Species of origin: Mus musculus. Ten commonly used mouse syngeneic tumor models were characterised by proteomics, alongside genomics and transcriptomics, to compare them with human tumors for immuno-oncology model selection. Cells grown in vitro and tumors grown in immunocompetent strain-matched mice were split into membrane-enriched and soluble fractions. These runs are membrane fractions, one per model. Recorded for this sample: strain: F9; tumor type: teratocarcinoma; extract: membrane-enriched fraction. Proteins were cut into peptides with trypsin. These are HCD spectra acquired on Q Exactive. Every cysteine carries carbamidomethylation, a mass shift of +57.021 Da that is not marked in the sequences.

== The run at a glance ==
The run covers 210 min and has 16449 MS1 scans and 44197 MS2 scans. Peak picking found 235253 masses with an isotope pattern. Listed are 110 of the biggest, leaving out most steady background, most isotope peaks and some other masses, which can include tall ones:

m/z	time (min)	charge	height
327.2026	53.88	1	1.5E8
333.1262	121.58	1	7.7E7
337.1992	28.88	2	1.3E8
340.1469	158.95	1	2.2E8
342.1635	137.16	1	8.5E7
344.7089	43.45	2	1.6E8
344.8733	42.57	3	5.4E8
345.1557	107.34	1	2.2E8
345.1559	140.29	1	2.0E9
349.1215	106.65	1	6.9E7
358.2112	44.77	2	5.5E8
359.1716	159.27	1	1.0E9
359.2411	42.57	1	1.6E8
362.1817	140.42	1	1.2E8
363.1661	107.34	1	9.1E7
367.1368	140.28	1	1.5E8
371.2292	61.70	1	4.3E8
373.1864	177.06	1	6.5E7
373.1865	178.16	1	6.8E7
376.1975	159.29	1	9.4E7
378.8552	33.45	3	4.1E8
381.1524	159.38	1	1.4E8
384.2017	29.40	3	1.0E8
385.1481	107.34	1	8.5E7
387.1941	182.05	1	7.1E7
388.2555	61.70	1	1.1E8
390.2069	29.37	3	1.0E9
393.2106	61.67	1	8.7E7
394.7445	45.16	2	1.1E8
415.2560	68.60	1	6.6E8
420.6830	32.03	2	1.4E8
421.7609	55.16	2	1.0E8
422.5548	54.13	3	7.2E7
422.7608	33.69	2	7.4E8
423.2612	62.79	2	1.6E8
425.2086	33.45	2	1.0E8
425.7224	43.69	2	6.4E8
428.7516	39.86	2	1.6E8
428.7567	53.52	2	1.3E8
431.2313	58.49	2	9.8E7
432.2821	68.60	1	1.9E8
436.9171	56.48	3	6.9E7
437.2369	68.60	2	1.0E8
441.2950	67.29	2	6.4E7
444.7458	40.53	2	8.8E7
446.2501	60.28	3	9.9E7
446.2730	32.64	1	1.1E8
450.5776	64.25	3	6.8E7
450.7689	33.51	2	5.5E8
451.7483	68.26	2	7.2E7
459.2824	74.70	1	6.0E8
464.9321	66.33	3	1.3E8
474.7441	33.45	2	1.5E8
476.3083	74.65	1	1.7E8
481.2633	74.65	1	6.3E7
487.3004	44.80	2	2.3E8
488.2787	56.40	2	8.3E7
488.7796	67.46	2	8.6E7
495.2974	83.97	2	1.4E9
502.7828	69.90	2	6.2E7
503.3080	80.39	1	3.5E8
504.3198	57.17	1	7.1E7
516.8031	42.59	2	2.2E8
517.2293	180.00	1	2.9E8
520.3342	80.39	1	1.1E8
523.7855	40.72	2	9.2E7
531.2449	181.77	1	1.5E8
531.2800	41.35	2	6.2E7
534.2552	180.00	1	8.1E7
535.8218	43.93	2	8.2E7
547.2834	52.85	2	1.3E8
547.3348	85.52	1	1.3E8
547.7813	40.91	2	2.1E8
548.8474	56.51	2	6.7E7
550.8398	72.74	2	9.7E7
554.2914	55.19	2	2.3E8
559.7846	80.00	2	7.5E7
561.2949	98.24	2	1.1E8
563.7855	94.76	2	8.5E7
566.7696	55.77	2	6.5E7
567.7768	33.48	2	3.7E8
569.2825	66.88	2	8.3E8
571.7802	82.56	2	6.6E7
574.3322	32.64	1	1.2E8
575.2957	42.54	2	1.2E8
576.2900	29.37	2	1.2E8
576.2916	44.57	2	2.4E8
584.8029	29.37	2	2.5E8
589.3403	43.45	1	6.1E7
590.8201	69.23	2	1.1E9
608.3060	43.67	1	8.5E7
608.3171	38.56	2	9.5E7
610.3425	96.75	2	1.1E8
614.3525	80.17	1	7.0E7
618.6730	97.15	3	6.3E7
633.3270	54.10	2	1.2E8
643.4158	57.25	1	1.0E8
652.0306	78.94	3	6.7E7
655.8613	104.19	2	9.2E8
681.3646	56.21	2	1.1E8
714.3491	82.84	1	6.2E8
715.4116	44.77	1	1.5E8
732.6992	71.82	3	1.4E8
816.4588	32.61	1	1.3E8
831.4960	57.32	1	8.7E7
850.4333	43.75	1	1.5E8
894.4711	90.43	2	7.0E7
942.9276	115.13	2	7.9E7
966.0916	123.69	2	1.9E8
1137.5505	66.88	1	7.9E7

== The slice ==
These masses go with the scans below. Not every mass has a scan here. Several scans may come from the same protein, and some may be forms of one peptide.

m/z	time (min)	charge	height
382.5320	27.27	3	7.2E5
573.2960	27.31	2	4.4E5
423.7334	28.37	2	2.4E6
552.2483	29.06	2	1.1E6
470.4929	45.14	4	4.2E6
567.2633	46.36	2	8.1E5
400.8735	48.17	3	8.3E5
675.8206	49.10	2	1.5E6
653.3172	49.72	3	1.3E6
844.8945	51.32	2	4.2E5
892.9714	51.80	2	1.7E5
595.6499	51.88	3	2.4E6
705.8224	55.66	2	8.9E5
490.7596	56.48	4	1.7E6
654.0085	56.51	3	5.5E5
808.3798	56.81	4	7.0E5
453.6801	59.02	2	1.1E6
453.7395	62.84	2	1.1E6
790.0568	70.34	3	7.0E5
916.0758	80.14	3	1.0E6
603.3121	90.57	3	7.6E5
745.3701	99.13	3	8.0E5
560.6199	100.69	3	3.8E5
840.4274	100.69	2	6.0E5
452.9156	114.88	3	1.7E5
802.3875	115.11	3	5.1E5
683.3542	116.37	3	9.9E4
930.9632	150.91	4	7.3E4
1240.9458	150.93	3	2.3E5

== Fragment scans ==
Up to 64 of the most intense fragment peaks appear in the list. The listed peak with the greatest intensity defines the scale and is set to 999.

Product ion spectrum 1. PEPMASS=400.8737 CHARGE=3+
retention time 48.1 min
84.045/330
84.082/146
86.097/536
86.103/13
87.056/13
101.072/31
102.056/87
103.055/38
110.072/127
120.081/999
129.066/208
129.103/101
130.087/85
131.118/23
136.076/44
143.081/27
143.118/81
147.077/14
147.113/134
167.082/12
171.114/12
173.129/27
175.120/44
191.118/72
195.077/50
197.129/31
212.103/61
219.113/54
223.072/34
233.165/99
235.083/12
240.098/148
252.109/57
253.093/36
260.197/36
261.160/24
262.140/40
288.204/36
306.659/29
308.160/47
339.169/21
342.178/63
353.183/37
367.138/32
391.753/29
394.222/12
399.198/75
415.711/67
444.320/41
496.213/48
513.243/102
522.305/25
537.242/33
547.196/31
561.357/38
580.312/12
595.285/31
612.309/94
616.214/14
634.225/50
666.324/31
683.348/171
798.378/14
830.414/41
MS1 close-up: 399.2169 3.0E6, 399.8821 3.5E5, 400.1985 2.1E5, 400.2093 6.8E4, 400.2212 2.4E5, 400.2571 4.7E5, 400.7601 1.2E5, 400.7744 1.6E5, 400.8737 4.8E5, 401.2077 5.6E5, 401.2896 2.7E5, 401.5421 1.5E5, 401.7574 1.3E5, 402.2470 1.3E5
Peak identities: 84.045 (immonium E-18); 84.082 (immonium K-17); 86.097 (immonium L/I); 87.056 (immonium N); 101.072 (immonium Q); 102.056 (a1); 110.072 (immonium H); 120.081 (immonium F); 129.103 (y1-18); 130.087 (y1-17); 143.118 (internal AV-28); 147.113 (y1); 171.114 (internal AV); 191.118 (internal FA-28); 219.113 (internal FA); 233.165 (internal LF-28); 240.098 (b2-18); 252.109 (internal NH); 253.093 (internal HD); 261.160 (internal LF); 262.140 (y2); 306.659 (y5^2); 342.178 (y6^2); 353.183 (b3-18); 367.138 (internal NHD); 399.198 (y3); 415.711 (y7^2); 496.213 (y4-17); 513.243 (y4); 595.285 (y5-17); 612.309 (y5); 666.324 (y6-17); 683.348 (y6); 830.414 (y7)
Peptide call: EQLFAVNHDK, 0.99

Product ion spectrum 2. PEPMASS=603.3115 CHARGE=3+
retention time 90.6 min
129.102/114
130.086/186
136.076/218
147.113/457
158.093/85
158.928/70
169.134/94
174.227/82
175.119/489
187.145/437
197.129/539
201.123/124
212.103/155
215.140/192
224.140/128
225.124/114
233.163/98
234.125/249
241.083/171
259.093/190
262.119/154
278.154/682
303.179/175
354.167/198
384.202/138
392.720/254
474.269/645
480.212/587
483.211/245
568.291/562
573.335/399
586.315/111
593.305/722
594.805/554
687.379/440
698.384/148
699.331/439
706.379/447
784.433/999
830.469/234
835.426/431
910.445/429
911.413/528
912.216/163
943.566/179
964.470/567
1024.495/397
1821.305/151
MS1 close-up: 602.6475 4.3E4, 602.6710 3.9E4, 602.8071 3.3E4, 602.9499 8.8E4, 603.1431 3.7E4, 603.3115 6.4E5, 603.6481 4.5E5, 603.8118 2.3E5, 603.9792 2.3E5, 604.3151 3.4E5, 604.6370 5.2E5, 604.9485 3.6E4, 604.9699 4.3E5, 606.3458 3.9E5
Peak identities: 158.093 (y1-17); 175.119 (y1); 384.202 (y7-17^2); 392.720 (y7^2); 474.269 (y4); 568.291 (b5); 573.335 (y5); 687.379 (y6); 699.331 (b6); 784.433 (y7); 911.413 (b8); 1024.495 (b9)
Peptide call: VVTHMMPDLPNVGLER, 0.99

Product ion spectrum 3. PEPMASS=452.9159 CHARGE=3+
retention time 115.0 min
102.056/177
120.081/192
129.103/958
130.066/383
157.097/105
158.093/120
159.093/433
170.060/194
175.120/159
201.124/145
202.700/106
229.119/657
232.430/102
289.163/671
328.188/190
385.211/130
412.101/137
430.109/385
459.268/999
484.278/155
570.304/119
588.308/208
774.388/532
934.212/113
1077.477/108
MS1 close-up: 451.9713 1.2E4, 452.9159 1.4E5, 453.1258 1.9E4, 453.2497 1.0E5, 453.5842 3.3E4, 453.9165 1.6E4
Peak identities: 102.056 (immonium E); 129.103 (a2); 157.097 (b2); 158.093 (y1-17); 159.093 (immonium W); 175.120 (y1); 201.124 (internal VE-28); 229.119 (internal VE); 289.163 (y3); 328.188 (internal VVE); 385.211 (b4); 459.268 (y5); 484.278 (b5); 570.304 (y6-18); 588.308 (y6); 774.388 (y7)
Peptide call: GVVEVVWEGLGGR, 0.99

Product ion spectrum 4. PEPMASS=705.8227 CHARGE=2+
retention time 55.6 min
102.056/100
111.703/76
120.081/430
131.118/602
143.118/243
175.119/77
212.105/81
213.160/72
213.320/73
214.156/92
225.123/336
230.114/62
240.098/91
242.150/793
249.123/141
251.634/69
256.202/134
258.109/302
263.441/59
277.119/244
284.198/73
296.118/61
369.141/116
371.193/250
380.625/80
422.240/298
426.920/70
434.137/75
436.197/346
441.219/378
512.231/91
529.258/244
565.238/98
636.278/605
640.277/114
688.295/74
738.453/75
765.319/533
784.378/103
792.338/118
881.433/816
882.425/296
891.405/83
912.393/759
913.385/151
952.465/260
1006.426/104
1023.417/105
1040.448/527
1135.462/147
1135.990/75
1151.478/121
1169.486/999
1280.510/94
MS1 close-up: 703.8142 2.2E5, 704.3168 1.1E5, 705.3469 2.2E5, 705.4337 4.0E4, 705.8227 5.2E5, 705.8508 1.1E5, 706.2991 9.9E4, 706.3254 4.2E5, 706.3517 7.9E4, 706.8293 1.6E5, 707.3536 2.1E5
Peak identities: 102.056 (immonium E); 120.081 (immonium F); 175.119 (y1); 214.156 (a2); 225.123 (b2-17); 230.114 (internal QE-28); 240.098 (internal QE-18); 242.150 (b2); 249.123 (internal FE-28); 258.109 (internal QE); 277.119 (internal FE); 371.193 (b3); 436.197 (y3); 565.238 (y4); 636.278 (y5); 640.277 (y10-18^2); 765.319 (y6); 912.393 (y7); 1023.417 (y8-17); 1040.448 (y8); 1151.478 (y9-18); 1169.486 (y9); 1280.510 (y10-17)
Peptide call: LQEQFEAETCR, 0.99

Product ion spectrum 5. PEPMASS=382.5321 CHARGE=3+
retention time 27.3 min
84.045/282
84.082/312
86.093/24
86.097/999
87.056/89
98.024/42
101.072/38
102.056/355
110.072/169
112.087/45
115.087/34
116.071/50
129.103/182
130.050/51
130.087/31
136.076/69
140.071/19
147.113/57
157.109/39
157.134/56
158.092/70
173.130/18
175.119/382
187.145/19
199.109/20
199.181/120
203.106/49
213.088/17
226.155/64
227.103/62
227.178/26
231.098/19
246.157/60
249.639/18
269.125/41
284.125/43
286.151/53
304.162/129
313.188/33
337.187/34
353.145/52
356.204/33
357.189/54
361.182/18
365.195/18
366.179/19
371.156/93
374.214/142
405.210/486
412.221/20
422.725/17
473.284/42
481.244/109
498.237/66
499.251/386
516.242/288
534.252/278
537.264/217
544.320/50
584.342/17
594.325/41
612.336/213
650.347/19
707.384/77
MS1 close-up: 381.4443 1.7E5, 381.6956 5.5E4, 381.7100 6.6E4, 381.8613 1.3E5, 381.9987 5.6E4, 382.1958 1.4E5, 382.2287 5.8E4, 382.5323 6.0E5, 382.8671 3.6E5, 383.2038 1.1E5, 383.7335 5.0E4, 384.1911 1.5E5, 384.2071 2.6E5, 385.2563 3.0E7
Peak identities: 84.045 (immonium E-18); 84.082 (immonium K-17); 86.097 (immonium L/I); 102.056 (immonium E); 112.087 (immonium R-17); 157.109 (y1-18); 158.092 (y1-17); 175.119 (y1); 199.109 (internal PE-28); 203.106 (y3^2); 213.088 (internal ET-18); 226.155 (b2); 227.103 (internal PE); 231.098 (internal ET); 284.125 (internal PEG); 286.151 (y2-18); 304.162 (y2); 337.187 (b3-18); 371.156 (internal PEGS); 405.210 (y3); 412.221 (b4); 481.244 (b5-18); 499.251 (b5); 516.242 (y4-18); 534.252 (y4); 584.342 (a6); 594.325 (b6-18); 612.336 (b6)
Peptide call: KPEGSLETER, 0.99

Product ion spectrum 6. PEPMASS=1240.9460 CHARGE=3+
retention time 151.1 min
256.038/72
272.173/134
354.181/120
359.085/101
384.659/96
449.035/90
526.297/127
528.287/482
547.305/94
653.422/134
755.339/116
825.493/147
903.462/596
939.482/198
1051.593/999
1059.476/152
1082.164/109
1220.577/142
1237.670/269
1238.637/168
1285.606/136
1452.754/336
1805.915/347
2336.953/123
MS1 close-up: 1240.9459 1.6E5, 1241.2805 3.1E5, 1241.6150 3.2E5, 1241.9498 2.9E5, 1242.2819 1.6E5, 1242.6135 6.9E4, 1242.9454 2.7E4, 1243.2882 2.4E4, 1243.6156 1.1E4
Peak identities: 272.173 (y2); 354.181 (internal APQG); 526.297 (y10^2); 528.287 (y5); 825.493 (y8); 903.462 (y19^2); 1051.593 (y10); 1059.476 (b9); 1237.670 (y12); 1285.606 (b11); 1452.754 (y15); 1805.915 (y19)
Peptide call: VALSEDWEEILMEGLEAPQGAGSAGEPEALIGAQPR, 0.90

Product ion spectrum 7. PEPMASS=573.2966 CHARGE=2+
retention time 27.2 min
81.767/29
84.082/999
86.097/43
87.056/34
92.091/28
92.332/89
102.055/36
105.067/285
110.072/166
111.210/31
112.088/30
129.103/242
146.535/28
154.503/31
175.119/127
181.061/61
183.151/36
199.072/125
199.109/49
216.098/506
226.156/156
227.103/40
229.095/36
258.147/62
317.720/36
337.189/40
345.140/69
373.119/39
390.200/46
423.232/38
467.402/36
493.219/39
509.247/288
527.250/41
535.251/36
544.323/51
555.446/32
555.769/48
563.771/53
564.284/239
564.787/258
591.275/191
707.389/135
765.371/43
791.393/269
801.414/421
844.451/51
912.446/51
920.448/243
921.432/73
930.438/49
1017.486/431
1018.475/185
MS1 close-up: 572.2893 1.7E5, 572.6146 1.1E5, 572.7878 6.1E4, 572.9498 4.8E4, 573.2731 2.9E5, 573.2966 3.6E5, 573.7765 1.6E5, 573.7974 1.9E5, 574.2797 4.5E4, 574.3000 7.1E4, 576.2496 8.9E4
Peak identities: 84.082 (immonium K-17); 86.097 (immonium L/I); 102.055 (immonium E); 112.088 (immonium R-17); 175.119 (y1); 226.156 (b2); 258.147 (internal GSL); 337.189 (b3-18); 509.247 (y9^2); 564.284 (precursor-18^2); 564.787 (precursor-17^2); 791.393 (y7); 1017.486 (y9)
Peptide call: KPEGSLETER, 0.90
Probably mixed in: SQEPISNDQK (2+), giving 216.098 (b2); 345.140 (b3); 390.200 (y3); 591.275 (y5); 801.414 (y7)

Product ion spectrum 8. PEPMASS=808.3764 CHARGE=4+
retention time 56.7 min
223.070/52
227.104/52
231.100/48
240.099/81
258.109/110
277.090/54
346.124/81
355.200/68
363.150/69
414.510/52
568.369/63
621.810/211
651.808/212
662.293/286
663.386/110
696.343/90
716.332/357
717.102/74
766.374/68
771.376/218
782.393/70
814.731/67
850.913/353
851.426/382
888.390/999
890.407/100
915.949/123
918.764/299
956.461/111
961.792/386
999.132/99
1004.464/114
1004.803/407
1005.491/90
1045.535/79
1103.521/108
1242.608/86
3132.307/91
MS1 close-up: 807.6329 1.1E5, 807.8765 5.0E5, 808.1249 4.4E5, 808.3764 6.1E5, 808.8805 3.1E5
Peak identities: 227.104 (internal EP); 231.100 (internal TE); 240.099 (internal EQ-18); 258.109 (internal EQ); 346.124 (b3); 355.200 (internal PEK); 651.808 (y12^2); 662.293 (y5); 716.332 (y13^2); 771.376 (y21^3); 850.913 (y16^2); 888.390 (y7); 890.407 (b16-18^2); 961.792 (y26^3); 1004.803 (y27^3); 1103.521 (y9)
Peptide call: SEEQGQQ[Deamidated]EPEKQEGLVEGAASKPEPCTER picked at isotope +2, 0.20; else SEEQGQ[Deamidated]QEPEKQEGLVEGAASKPEPCTER picked at isotope +2, 0.20; else SEEQGQQEPEKQ[Deamidated]EGLVEGAASKPEPCTER picked at isotope +2, 0.20; else SEEQGQQEPEKQEGLVEGAASKPEPCTER picked at isotope +3, 0.15
The extra dalton could be deamidation or an isotope peak.

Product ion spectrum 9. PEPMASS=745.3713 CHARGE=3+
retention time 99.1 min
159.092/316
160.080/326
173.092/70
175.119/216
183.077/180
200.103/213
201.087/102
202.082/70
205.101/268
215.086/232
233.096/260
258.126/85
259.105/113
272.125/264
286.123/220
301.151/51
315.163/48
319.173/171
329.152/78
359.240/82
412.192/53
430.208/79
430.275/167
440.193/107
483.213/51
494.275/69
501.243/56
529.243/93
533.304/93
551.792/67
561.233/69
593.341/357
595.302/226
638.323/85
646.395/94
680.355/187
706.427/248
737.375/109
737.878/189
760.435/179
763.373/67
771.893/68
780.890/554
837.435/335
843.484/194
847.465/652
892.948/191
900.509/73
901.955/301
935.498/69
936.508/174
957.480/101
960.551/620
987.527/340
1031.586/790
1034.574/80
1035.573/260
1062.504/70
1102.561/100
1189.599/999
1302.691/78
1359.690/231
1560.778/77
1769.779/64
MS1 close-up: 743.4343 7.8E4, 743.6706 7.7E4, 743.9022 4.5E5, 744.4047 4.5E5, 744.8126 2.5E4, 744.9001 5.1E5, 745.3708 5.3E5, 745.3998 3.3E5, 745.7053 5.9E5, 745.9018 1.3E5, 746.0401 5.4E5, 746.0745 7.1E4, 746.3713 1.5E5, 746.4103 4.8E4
Peak identities: 173.092 (internal TA); 175.119 (y1); 200.103 (internal AQ); 202.082 (internal SN); 205.101 (a2); 215.086 (b2-18); 233.096 (b2); 259.105 (internal SNG); 286.123 (b3-18); 301.151 (internal TAQ); 359.240 (y3); 430.275 (y4); 494.275 (y9^2); 551.792 (y10^2); 561.233 (b5); 593.341 (y5); 595.302 (y11^2); 680.355 (y13^2); 706.427 (y6); 737.375 (y14^2); 737.878 (y14^2 isotope); 771.893 (y15-18^2); 780.890 (y15^2); 837.435 (y16^2); 843.484 (y7); 892.948 (y17-18^2); 900.509 (y8); 901.955 (y17^2); 957.480 (y18-17^2); 987.527 (y9); 1102.561 (y10); 1189.599 (y11); 1302.691 (y12); 1359.690 (y13); 1560.778 (y15)
Peptide call: MTAQELSNGISDSGHLYAALR, 0.99
Probably mixed in: EAAWAISNLTISGR (2+), giving 201.087 (b2); 272.125 (b3); 319.173 (y3); 529.243 (b5); 533.304 (y5); 760.435 (y7); 847.465 (y8); 960.551 (y9); 1031.586 (y10)

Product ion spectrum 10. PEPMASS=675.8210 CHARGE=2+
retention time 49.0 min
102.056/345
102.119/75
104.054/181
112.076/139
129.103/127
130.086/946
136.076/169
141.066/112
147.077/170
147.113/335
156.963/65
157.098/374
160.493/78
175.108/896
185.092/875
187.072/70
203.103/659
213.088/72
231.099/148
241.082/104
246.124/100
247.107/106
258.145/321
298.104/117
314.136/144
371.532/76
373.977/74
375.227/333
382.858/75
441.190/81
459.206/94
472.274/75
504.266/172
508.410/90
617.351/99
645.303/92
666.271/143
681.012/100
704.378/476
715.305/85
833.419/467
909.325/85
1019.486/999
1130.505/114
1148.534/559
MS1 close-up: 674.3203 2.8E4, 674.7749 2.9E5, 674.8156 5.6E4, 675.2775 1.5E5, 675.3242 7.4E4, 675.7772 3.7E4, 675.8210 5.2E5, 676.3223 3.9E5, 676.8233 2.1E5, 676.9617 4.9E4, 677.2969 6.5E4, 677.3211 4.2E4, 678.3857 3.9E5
Peak identities: 102.056 (immonium E); 129.103 (y1-18); 130.086 (y1-17); 147.113 (y1); 175.108 (a2); 185.092 (b2-18); 187.072 (internal EG); 203.103 (b2); 213.088 (internal TE-18); 231.099 (internal TE); 258.145 (y2-18); 314.136 (b3-18); 375.227 (y3); 459.206 (internal EESL); 504.266 (y4); 617.351 (y5); 704.378 (y6); 833.419 (y7); 1019.486 (y9); 1148.534 (y10)
Peptide call: TTEGEESLEVEK, 0.99

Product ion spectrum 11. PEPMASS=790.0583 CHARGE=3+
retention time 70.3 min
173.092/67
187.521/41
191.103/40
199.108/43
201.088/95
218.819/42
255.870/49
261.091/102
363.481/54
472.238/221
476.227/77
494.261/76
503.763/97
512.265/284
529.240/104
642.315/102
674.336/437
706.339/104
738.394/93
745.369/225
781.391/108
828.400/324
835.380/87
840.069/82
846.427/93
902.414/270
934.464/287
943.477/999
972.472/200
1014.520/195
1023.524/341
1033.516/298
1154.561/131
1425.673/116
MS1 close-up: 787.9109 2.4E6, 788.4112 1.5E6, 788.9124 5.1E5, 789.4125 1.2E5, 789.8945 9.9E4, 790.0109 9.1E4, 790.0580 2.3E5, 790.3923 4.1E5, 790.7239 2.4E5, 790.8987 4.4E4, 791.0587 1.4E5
Peak identities: 173.092 (internal TA); 199.108 (internal PT); 201.088 (internal EA); 261.091 (internal ME); 472.238 (y9^2); 476.227 (y4); 512.265 (b10^2); 642.315 (b12^2); 674.336 (y6); 745.369 (y7); 828.400 (y8-18); 846.427 (y8); 934.464 (b9-18); 943.477 (y9); 1014.520 (y10); 1023.524 (b10); 1154.561 (b11); 1425.673 (b14)
Peptide call: EGPRPLSQSAMEAAPTAPTDVDK, 0.90

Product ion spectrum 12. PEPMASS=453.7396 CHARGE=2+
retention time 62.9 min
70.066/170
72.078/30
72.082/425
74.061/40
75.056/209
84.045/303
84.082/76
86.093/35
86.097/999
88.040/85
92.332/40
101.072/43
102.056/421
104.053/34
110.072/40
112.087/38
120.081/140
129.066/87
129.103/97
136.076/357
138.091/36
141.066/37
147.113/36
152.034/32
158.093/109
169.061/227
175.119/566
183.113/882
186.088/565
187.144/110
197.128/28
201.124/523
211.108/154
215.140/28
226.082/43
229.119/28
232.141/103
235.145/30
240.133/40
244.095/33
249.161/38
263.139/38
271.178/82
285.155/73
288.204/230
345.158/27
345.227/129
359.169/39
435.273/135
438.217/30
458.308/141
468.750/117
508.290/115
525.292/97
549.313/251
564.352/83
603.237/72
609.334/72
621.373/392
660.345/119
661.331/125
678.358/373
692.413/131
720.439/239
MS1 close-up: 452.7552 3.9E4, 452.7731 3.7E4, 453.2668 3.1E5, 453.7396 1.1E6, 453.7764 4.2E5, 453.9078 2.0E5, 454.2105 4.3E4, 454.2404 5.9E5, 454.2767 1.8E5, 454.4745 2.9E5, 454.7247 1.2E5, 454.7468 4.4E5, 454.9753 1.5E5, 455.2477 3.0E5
Peak identities: 72.082 (immonium V); 84.045 (immonium E-18); 86.097 (immonium L/I); 102.056 (a1); 112.087 (immonium R-17); 120.081 (immonium F); 158.093 (y1-17); 175.119 (y1); 201.124 (a2); 211.108 (b2-18); 226.082 (internal EN-18); 229.119 (b2); 244.095 (internal EN); 271.178 (y2-17); 288.204 (y2); 435.273 (y3); 549.313 (y4); 660.345 (y5-18); 661.331 (y5-17); 678.358 (y5)
Peptide call: EVENFLR, 0.99
Probably mixed in: GQVYILGR (2+), giving 186.088 (b2); 232.141 (y2); 285.155 (b3); 345.227 (y3); 458.308 (y4); 621.373 (y5); 720.439 (y6)

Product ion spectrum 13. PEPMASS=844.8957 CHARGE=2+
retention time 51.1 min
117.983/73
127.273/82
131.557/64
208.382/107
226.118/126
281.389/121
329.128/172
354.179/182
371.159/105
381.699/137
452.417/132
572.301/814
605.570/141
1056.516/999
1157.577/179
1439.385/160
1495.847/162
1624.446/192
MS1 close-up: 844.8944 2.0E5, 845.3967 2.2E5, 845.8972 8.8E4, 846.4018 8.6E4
Peak identities: 226.118 (internal PQ); 329.128 (b3-18); 354.179 (internal PQQ); 572.301 (y5); 1056.516 (y9); 1157.577 (y10)
Peptide call: CSVNATPQQMPQAEK, 0.60

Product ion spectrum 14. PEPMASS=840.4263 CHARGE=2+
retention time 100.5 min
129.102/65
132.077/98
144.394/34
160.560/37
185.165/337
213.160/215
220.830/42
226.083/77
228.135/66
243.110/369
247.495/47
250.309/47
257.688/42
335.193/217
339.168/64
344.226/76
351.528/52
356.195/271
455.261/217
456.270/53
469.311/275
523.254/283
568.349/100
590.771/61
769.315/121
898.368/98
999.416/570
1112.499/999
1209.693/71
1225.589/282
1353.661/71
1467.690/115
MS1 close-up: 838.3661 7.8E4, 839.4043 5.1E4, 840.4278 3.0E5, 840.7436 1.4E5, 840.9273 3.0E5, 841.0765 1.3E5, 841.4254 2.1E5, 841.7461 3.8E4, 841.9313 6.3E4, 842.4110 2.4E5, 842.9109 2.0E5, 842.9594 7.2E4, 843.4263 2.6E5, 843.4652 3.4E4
Peak identities: 129.102 (y1-18); 185.165 (a2); 213.160 (b2); 228.135 (internal IN); 243.110 (internal NQ); 335.193 (y3); 356.195 (internal INQ); 455.261 (b4); 523.254 (y5); 568.349 (b5); 769.315 (y7); 898.368 (y8); 999.416 (y9); 1112.499 (y10); 1225.589 (y11); 1353.661 (y12); 1467.690 (y13)
Peptide call: VINQILTEMDGMSTK, 0.99

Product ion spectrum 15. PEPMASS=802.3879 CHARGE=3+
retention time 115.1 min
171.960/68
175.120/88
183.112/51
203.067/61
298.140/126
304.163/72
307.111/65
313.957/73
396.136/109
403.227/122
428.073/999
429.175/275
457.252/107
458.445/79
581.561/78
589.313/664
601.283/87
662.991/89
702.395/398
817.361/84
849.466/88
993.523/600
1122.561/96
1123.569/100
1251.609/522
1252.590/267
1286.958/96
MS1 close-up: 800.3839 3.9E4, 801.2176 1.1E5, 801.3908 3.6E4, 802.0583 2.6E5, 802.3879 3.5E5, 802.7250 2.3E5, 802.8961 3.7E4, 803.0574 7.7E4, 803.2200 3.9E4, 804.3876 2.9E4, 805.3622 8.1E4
Peak identities: 175.120 (y1); 203.067 (b2); 298.140 (b3-18); 304.163 (y2); 403.227 (y3); 589.313 (y4); 601.283 (b6); 702.395 (y5); 849.466 (y6); 993.523 (y8); 1122.561 (y9); 1123.569 (y9 isotope); 1251.609 (y10)
Peptide call: DSLEGVGQGGPGVEEGSFIWVER picked at isotope +1, 0.95

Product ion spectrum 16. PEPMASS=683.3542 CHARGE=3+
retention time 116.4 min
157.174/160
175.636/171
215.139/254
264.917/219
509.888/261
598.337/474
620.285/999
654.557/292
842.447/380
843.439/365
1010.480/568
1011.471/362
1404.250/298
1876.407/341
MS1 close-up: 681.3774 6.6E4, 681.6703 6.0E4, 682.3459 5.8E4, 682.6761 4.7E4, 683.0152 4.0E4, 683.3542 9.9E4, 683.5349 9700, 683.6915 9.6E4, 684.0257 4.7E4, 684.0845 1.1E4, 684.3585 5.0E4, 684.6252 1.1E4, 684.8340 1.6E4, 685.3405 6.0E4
Peak identities: 598.337 (b5); 620.285 (y5); 842.447 (b7); 1010.480 (y8)
Peptide call: THFVLPFPVNYIGECVR, 0.90

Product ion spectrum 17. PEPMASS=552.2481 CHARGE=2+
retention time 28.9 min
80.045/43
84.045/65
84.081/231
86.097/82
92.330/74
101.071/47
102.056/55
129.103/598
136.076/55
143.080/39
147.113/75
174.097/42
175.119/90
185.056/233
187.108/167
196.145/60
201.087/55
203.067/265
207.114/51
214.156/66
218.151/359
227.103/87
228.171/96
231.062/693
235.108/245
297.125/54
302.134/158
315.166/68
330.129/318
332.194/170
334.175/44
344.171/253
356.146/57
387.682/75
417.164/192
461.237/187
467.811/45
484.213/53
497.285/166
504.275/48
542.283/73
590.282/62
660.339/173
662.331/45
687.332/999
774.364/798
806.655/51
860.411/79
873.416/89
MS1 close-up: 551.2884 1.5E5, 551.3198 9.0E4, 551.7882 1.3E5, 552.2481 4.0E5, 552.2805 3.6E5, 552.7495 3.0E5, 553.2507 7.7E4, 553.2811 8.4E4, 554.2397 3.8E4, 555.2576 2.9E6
Peak identities: 84.045 (immonium E-18); 84.081 (immonium K-17); 101.071 (immonium Q); 102.056 (immonium E); 129.103 (y1-18); 147.113 (y1); 187.108 (y2-17); 203.067 (a2); 227.103 (internal PE); 231.062 (b2); 302.134 (a3); 315.166 (y3-17); 330.129 (b3); 332.194 (y3); 344.171 (y6^2); 356.146 (internal PEE); 387.682 (y7^2); 417.164 (b4); 461.237 (y4); 590.282 (y5); 687.332 (y6); 774.364 (y7)
Peptide call: DDVSPEEQGK, 0.99

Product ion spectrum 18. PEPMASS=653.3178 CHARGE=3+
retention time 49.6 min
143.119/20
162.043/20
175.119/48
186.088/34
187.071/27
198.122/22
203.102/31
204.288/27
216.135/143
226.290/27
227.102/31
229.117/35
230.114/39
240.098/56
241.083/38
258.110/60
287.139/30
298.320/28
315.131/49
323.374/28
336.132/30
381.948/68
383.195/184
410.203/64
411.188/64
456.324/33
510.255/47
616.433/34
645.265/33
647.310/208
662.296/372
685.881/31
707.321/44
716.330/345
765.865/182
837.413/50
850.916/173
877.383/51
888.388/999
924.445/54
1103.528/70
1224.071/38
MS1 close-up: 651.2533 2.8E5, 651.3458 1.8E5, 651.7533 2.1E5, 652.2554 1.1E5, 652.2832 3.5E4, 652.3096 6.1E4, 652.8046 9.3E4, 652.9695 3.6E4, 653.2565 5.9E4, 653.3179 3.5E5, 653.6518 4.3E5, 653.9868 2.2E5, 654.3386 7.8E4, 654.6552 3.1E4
Peak identities: 175.119 (y1); 187.071 (internal EG); 198.122 (internal SK-18); 216.135 (internal SK); 227.102 (internal PE); 229.117 (internal VE); 230.114 (a2); 240.098 (b2-18); 241.083 (b2-17); 258.110 (b2); 287.139 (a3); 315.131 (b3); 410.203 (b4-18); 411.188 (b4-17); 510.255 (b5-17); 645.265 (y5-17); 647.310 (precursor-18^3); 662.296 (y5); 707.321 (y13-18^2); 716.330 (y13^2); 765.865 (y14^2); 837.413 (b9-18); 850.916 (y16^2); 888.388 (y7); 924.445 (b10-18); 1103.528 (y9)
Peptide call: QEGLVEGAASKPEPCTER, 0.90

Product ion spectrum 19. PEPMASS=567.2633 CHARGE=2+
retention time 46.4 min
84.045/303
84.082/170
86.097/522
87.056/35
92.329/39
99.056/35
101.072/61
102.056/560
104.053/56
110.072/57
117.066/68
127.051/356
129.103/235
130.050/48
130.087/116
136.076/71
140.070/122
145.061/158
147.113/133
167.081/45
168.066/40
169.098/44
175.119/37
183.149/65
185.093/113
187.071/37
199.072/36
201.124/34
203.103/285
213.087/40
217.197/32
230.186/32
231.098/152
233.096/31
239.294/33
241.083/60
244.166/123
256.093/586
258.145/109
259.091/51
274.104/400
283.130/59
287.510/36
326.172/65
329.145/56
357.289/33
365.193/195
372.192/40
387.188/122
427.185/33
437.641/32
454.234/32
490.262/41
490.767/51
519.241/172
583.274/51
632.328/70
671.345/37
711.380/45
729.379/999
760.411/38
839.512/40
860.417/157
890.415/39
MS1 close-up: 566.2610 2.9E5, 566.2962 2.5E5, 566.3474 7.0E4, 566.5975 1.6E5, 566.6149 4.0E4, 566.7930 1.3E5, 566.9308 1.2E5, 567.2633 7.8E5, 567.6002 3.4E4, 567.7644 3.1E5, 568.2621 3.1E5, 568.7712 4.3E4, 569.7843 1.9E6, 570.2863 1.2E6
Peak identities: 84.045 (immonium E-18); 84.082 (immonium K-17); 86.097 (immonium L/I); 101.072 (immonium Q); 102.056 (immonium E); 104.053 (immonium M); 117.066 (a2); 127.051 (b2-18); 129.103 (y1-18); 130.087 (y1-17); 145.061 (b2); 147.113 (y1); 256.093 (b3-18); 258.145 (y2-18); 274.104 (b3); 326.172 (internal PLD); 365.193 (y6^2); 387.188 (y3-17); 519.241 (y4); 583.274 (internal PLDQE); 632.328 (y5); 729.379 (y6); 860.417 (y7)
Peptide call: GSEMPLDQEK, 0.99

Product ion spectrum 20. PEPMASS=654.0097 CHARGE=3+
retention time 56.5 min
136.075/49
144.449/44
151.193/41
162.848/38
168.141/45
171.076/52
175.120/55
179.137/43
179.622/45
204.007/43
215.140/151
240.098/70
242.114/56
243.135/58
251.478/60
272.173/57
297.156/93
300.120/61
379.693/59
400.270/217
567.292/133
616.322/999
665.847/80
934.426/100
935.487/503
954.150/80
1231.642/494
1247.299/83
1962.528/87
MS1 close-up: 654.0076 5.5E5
Peak identities: 175.120 (y1); 215.140 (a2); 243.135 (b2); 272.173 (y2); 297.156 (internal PAQ); 400.270 (y3); 616.322 (y10^2); 935.487 (y7); 1231.642 (y10)
Peptide call: LEQSTAVPAQPHWDKPR, 0.90

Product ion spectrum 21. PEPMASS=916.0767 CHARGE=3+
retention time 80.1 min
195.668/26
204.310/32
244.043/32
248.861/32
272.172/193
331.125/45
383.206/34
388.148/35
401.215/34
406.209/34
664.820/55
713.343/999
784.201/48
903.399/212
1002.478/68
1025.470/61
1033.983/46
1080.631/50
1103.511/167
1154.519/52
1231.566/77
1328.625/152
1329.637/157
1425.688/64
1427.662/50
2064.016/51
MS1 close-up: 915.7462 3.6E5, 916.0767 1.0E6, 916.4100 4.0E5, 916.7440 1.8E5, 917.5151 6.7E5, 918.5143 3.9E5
Peak identities: 272.172 (y2); 383.206 (y3-18); 401.215 (y3); 664.820 (y12^2); 713.343 (y13^2); 903.399 (y7); 1002.478 (y8); 1103.511 (y9); 1231.566 (y11); 1328.625 (y12); 1329.637 (y12 isotope); 1425.688 (y13)
Peptide call: ANEGAEFQAEDASPPGATVCVQDEPR picked at isotope +1, 0.80; else AN[Deamidated]EGAEFQAEDASPPGATVCVQDEPR, 0.05
The extra dalton could be deamidation or an isotope peak.

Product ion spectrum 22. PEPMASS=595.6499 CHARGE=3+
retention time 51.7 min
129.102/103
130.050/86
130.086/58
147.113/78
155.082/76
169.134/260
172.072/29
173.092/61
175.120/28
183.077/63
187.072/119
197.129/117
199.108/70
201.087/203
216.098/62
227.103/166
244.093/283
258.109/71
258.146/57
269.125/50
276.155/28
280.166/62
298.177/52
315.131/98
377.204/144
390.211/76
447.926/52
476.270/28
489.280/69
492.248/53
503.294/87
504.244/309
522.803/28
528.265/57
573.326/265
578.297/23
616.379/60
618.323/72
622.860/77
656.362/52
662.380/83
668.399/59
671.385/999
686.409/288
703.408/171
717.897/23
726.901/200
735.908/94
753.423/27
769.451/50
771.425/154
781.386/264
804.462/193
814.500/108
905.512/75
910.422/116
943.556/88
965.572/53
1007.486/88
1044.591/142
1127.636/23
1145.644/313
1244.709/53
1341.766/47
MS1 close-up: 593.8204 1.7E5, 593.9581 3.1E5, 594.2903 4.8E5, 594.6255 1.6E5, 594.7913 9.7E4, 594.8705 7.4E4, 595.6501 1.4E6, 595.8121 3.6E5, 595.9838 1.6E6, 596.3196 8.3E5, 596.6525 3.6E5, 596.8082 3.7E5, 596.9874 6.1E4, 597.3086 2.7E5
Peak identities: 129.102 (y1-18); 130.086 (y1-17); 147.113 (y1); 169.134 (internal PV-28); 173.092 (internal EA-28); 183.077 (internal EA-18); 187.072 (internal GE); 197.129 (internal PV); 199.108 (internal EP-28); 201.087 (internal EA); 216.098 (a3); 227.103 (internal EP); 244.093 (b3); 258.109 (internal GEA); 258.146 (y2-18); 276.155 (y2); 280.166 (internal PVT-18); 298.177 (internal PVT); 315.131 (b4); 377.204 (y3); 476.270 (y4); 522.803 (y9^2); 528.265 (internal PVTTE); 573.326 (y10^2); 622.860 (y11^2); 656.362 (internal PVTTEK); 662.380 (y12-18^2); 668.399 (y6-18); 671.385 (y12^2); 686.409 (y6); 726.901 (y13-18^2); 735.908 (y13^2); 771.425 (y14^2); 814.500 (y7); 943.556 (y8); 1044.591 (y9); 1127.636 (y10-18); 1145.644 (y10); 1244.709 (y11); 1341.766 (y12)
Peptide call: GGEAEPVTTEKPLVTEK, 0.99
Probably mixed in: LAPEYEAAATR (2+), giving 175.120 (y1); 489.280 (y5); 618.323 (y6); 781.386 (y7); 910.422 (y8); 1007.486 (y9)

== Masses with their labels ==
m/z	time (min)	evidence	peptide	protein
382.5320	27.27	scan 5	KPEGSLETER	Palm3
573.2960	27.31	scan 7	KPEGSLETER	Palm3
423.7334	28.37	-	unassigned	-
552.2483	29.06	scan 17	DDVSPEEQGK	Palm3
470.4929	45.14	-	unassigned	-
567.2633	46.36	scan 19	GSEMPLDQEK	Palm3
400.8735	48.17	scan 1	EQLFAVNHDK	Pitrm1
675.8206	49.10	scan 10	TTEGEESLEVEK	Palm3
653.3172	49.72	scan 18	QEGLVEGAASKPEPCTER	Palm3
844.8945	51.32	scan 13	CSVNATPQQMPQAEK (uncertain)	Pitrm1, if the peptide is right
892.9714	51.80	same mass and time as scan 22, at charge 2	GGEAEPVTTEKPLVTEK	Palm3
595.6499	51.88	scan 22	GGEAEPVTTEKPLVTEK	Palm3
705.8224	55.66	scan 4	LQEQFEAETCR	Palm3
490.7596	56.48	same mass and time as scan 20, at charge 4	LEQSTAVPAQPHWDKPR	Pitrm1
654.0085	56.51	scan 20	LEQSTAVPAQPHWDKPR	Pitrm1
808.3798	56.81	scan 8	SEEQGQQ[Deamidated]EPEKQEGLVEGAASKPEPCTER picked at isotope +2 (only a guess)	Palm3, if the peptide is right
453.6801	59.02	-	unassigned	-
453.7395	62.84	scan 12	EVENFLR	Pitrm1
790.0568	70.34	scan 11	EGPRPLSQSAMEAAPTAPTDVDK	Palm3
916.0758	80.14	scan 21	ANEGAEFQAEDASPPGATVCVQDEPR picked at isotope +1 (uncertain)	Palm3
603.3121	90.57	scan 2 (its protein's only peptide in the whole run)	VVTHMMPDLPNVGLER	Elp3 (rests on one peptide)
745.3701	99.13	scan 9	MTAQELSNGISDSGHLYAALR	Pitrm1
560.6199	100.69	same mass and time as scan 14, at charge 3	VINQILTEMDGMSTK	Vcp
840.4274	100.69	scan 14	VINQILTEMDGMSTK	Vcp
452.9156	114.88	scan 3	GVVEVVWEGLGGR	Palm3
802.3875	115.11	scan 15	DSLEGVGQGGPGVEEGSFIWVER picked at isotope +1	Palm3
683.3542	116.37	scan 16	THFVLPFPVNYIGECVR	Pitrm1
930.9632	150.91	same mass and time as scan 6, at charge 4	VALSEDWEEILMEGLEAPQGAGSAGEPEALIGAQPR	Palm3
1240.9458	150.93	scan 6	VALSEDWEEILMEGLEAPQGAGSAGEPEALIGAQPR	Palm3

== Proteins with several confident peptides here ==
- Scans 1, 9, 12, 16 and 20: 5 peptides of Presequence protease, mitochondrial (Pitrm1, Q8K411). These scans cover residues 291-307, 705-725, 795-801, 854-870 and 990-999 of its 1036 residues. Scan 13 may belong here too.
- Scans 3, 4, 5, 6, 7, 10, 11, 15, 17, 18, 19, 21 and 22: 12 peptides of Paralemmin-3 (Palm3, A2TJV2). These scans cover residues 133-155, 282-294, 316-326, 334-392, 470-508, 510-519, 598-633 and 645-662 of its 734 residues. Scan 8 may belong here too.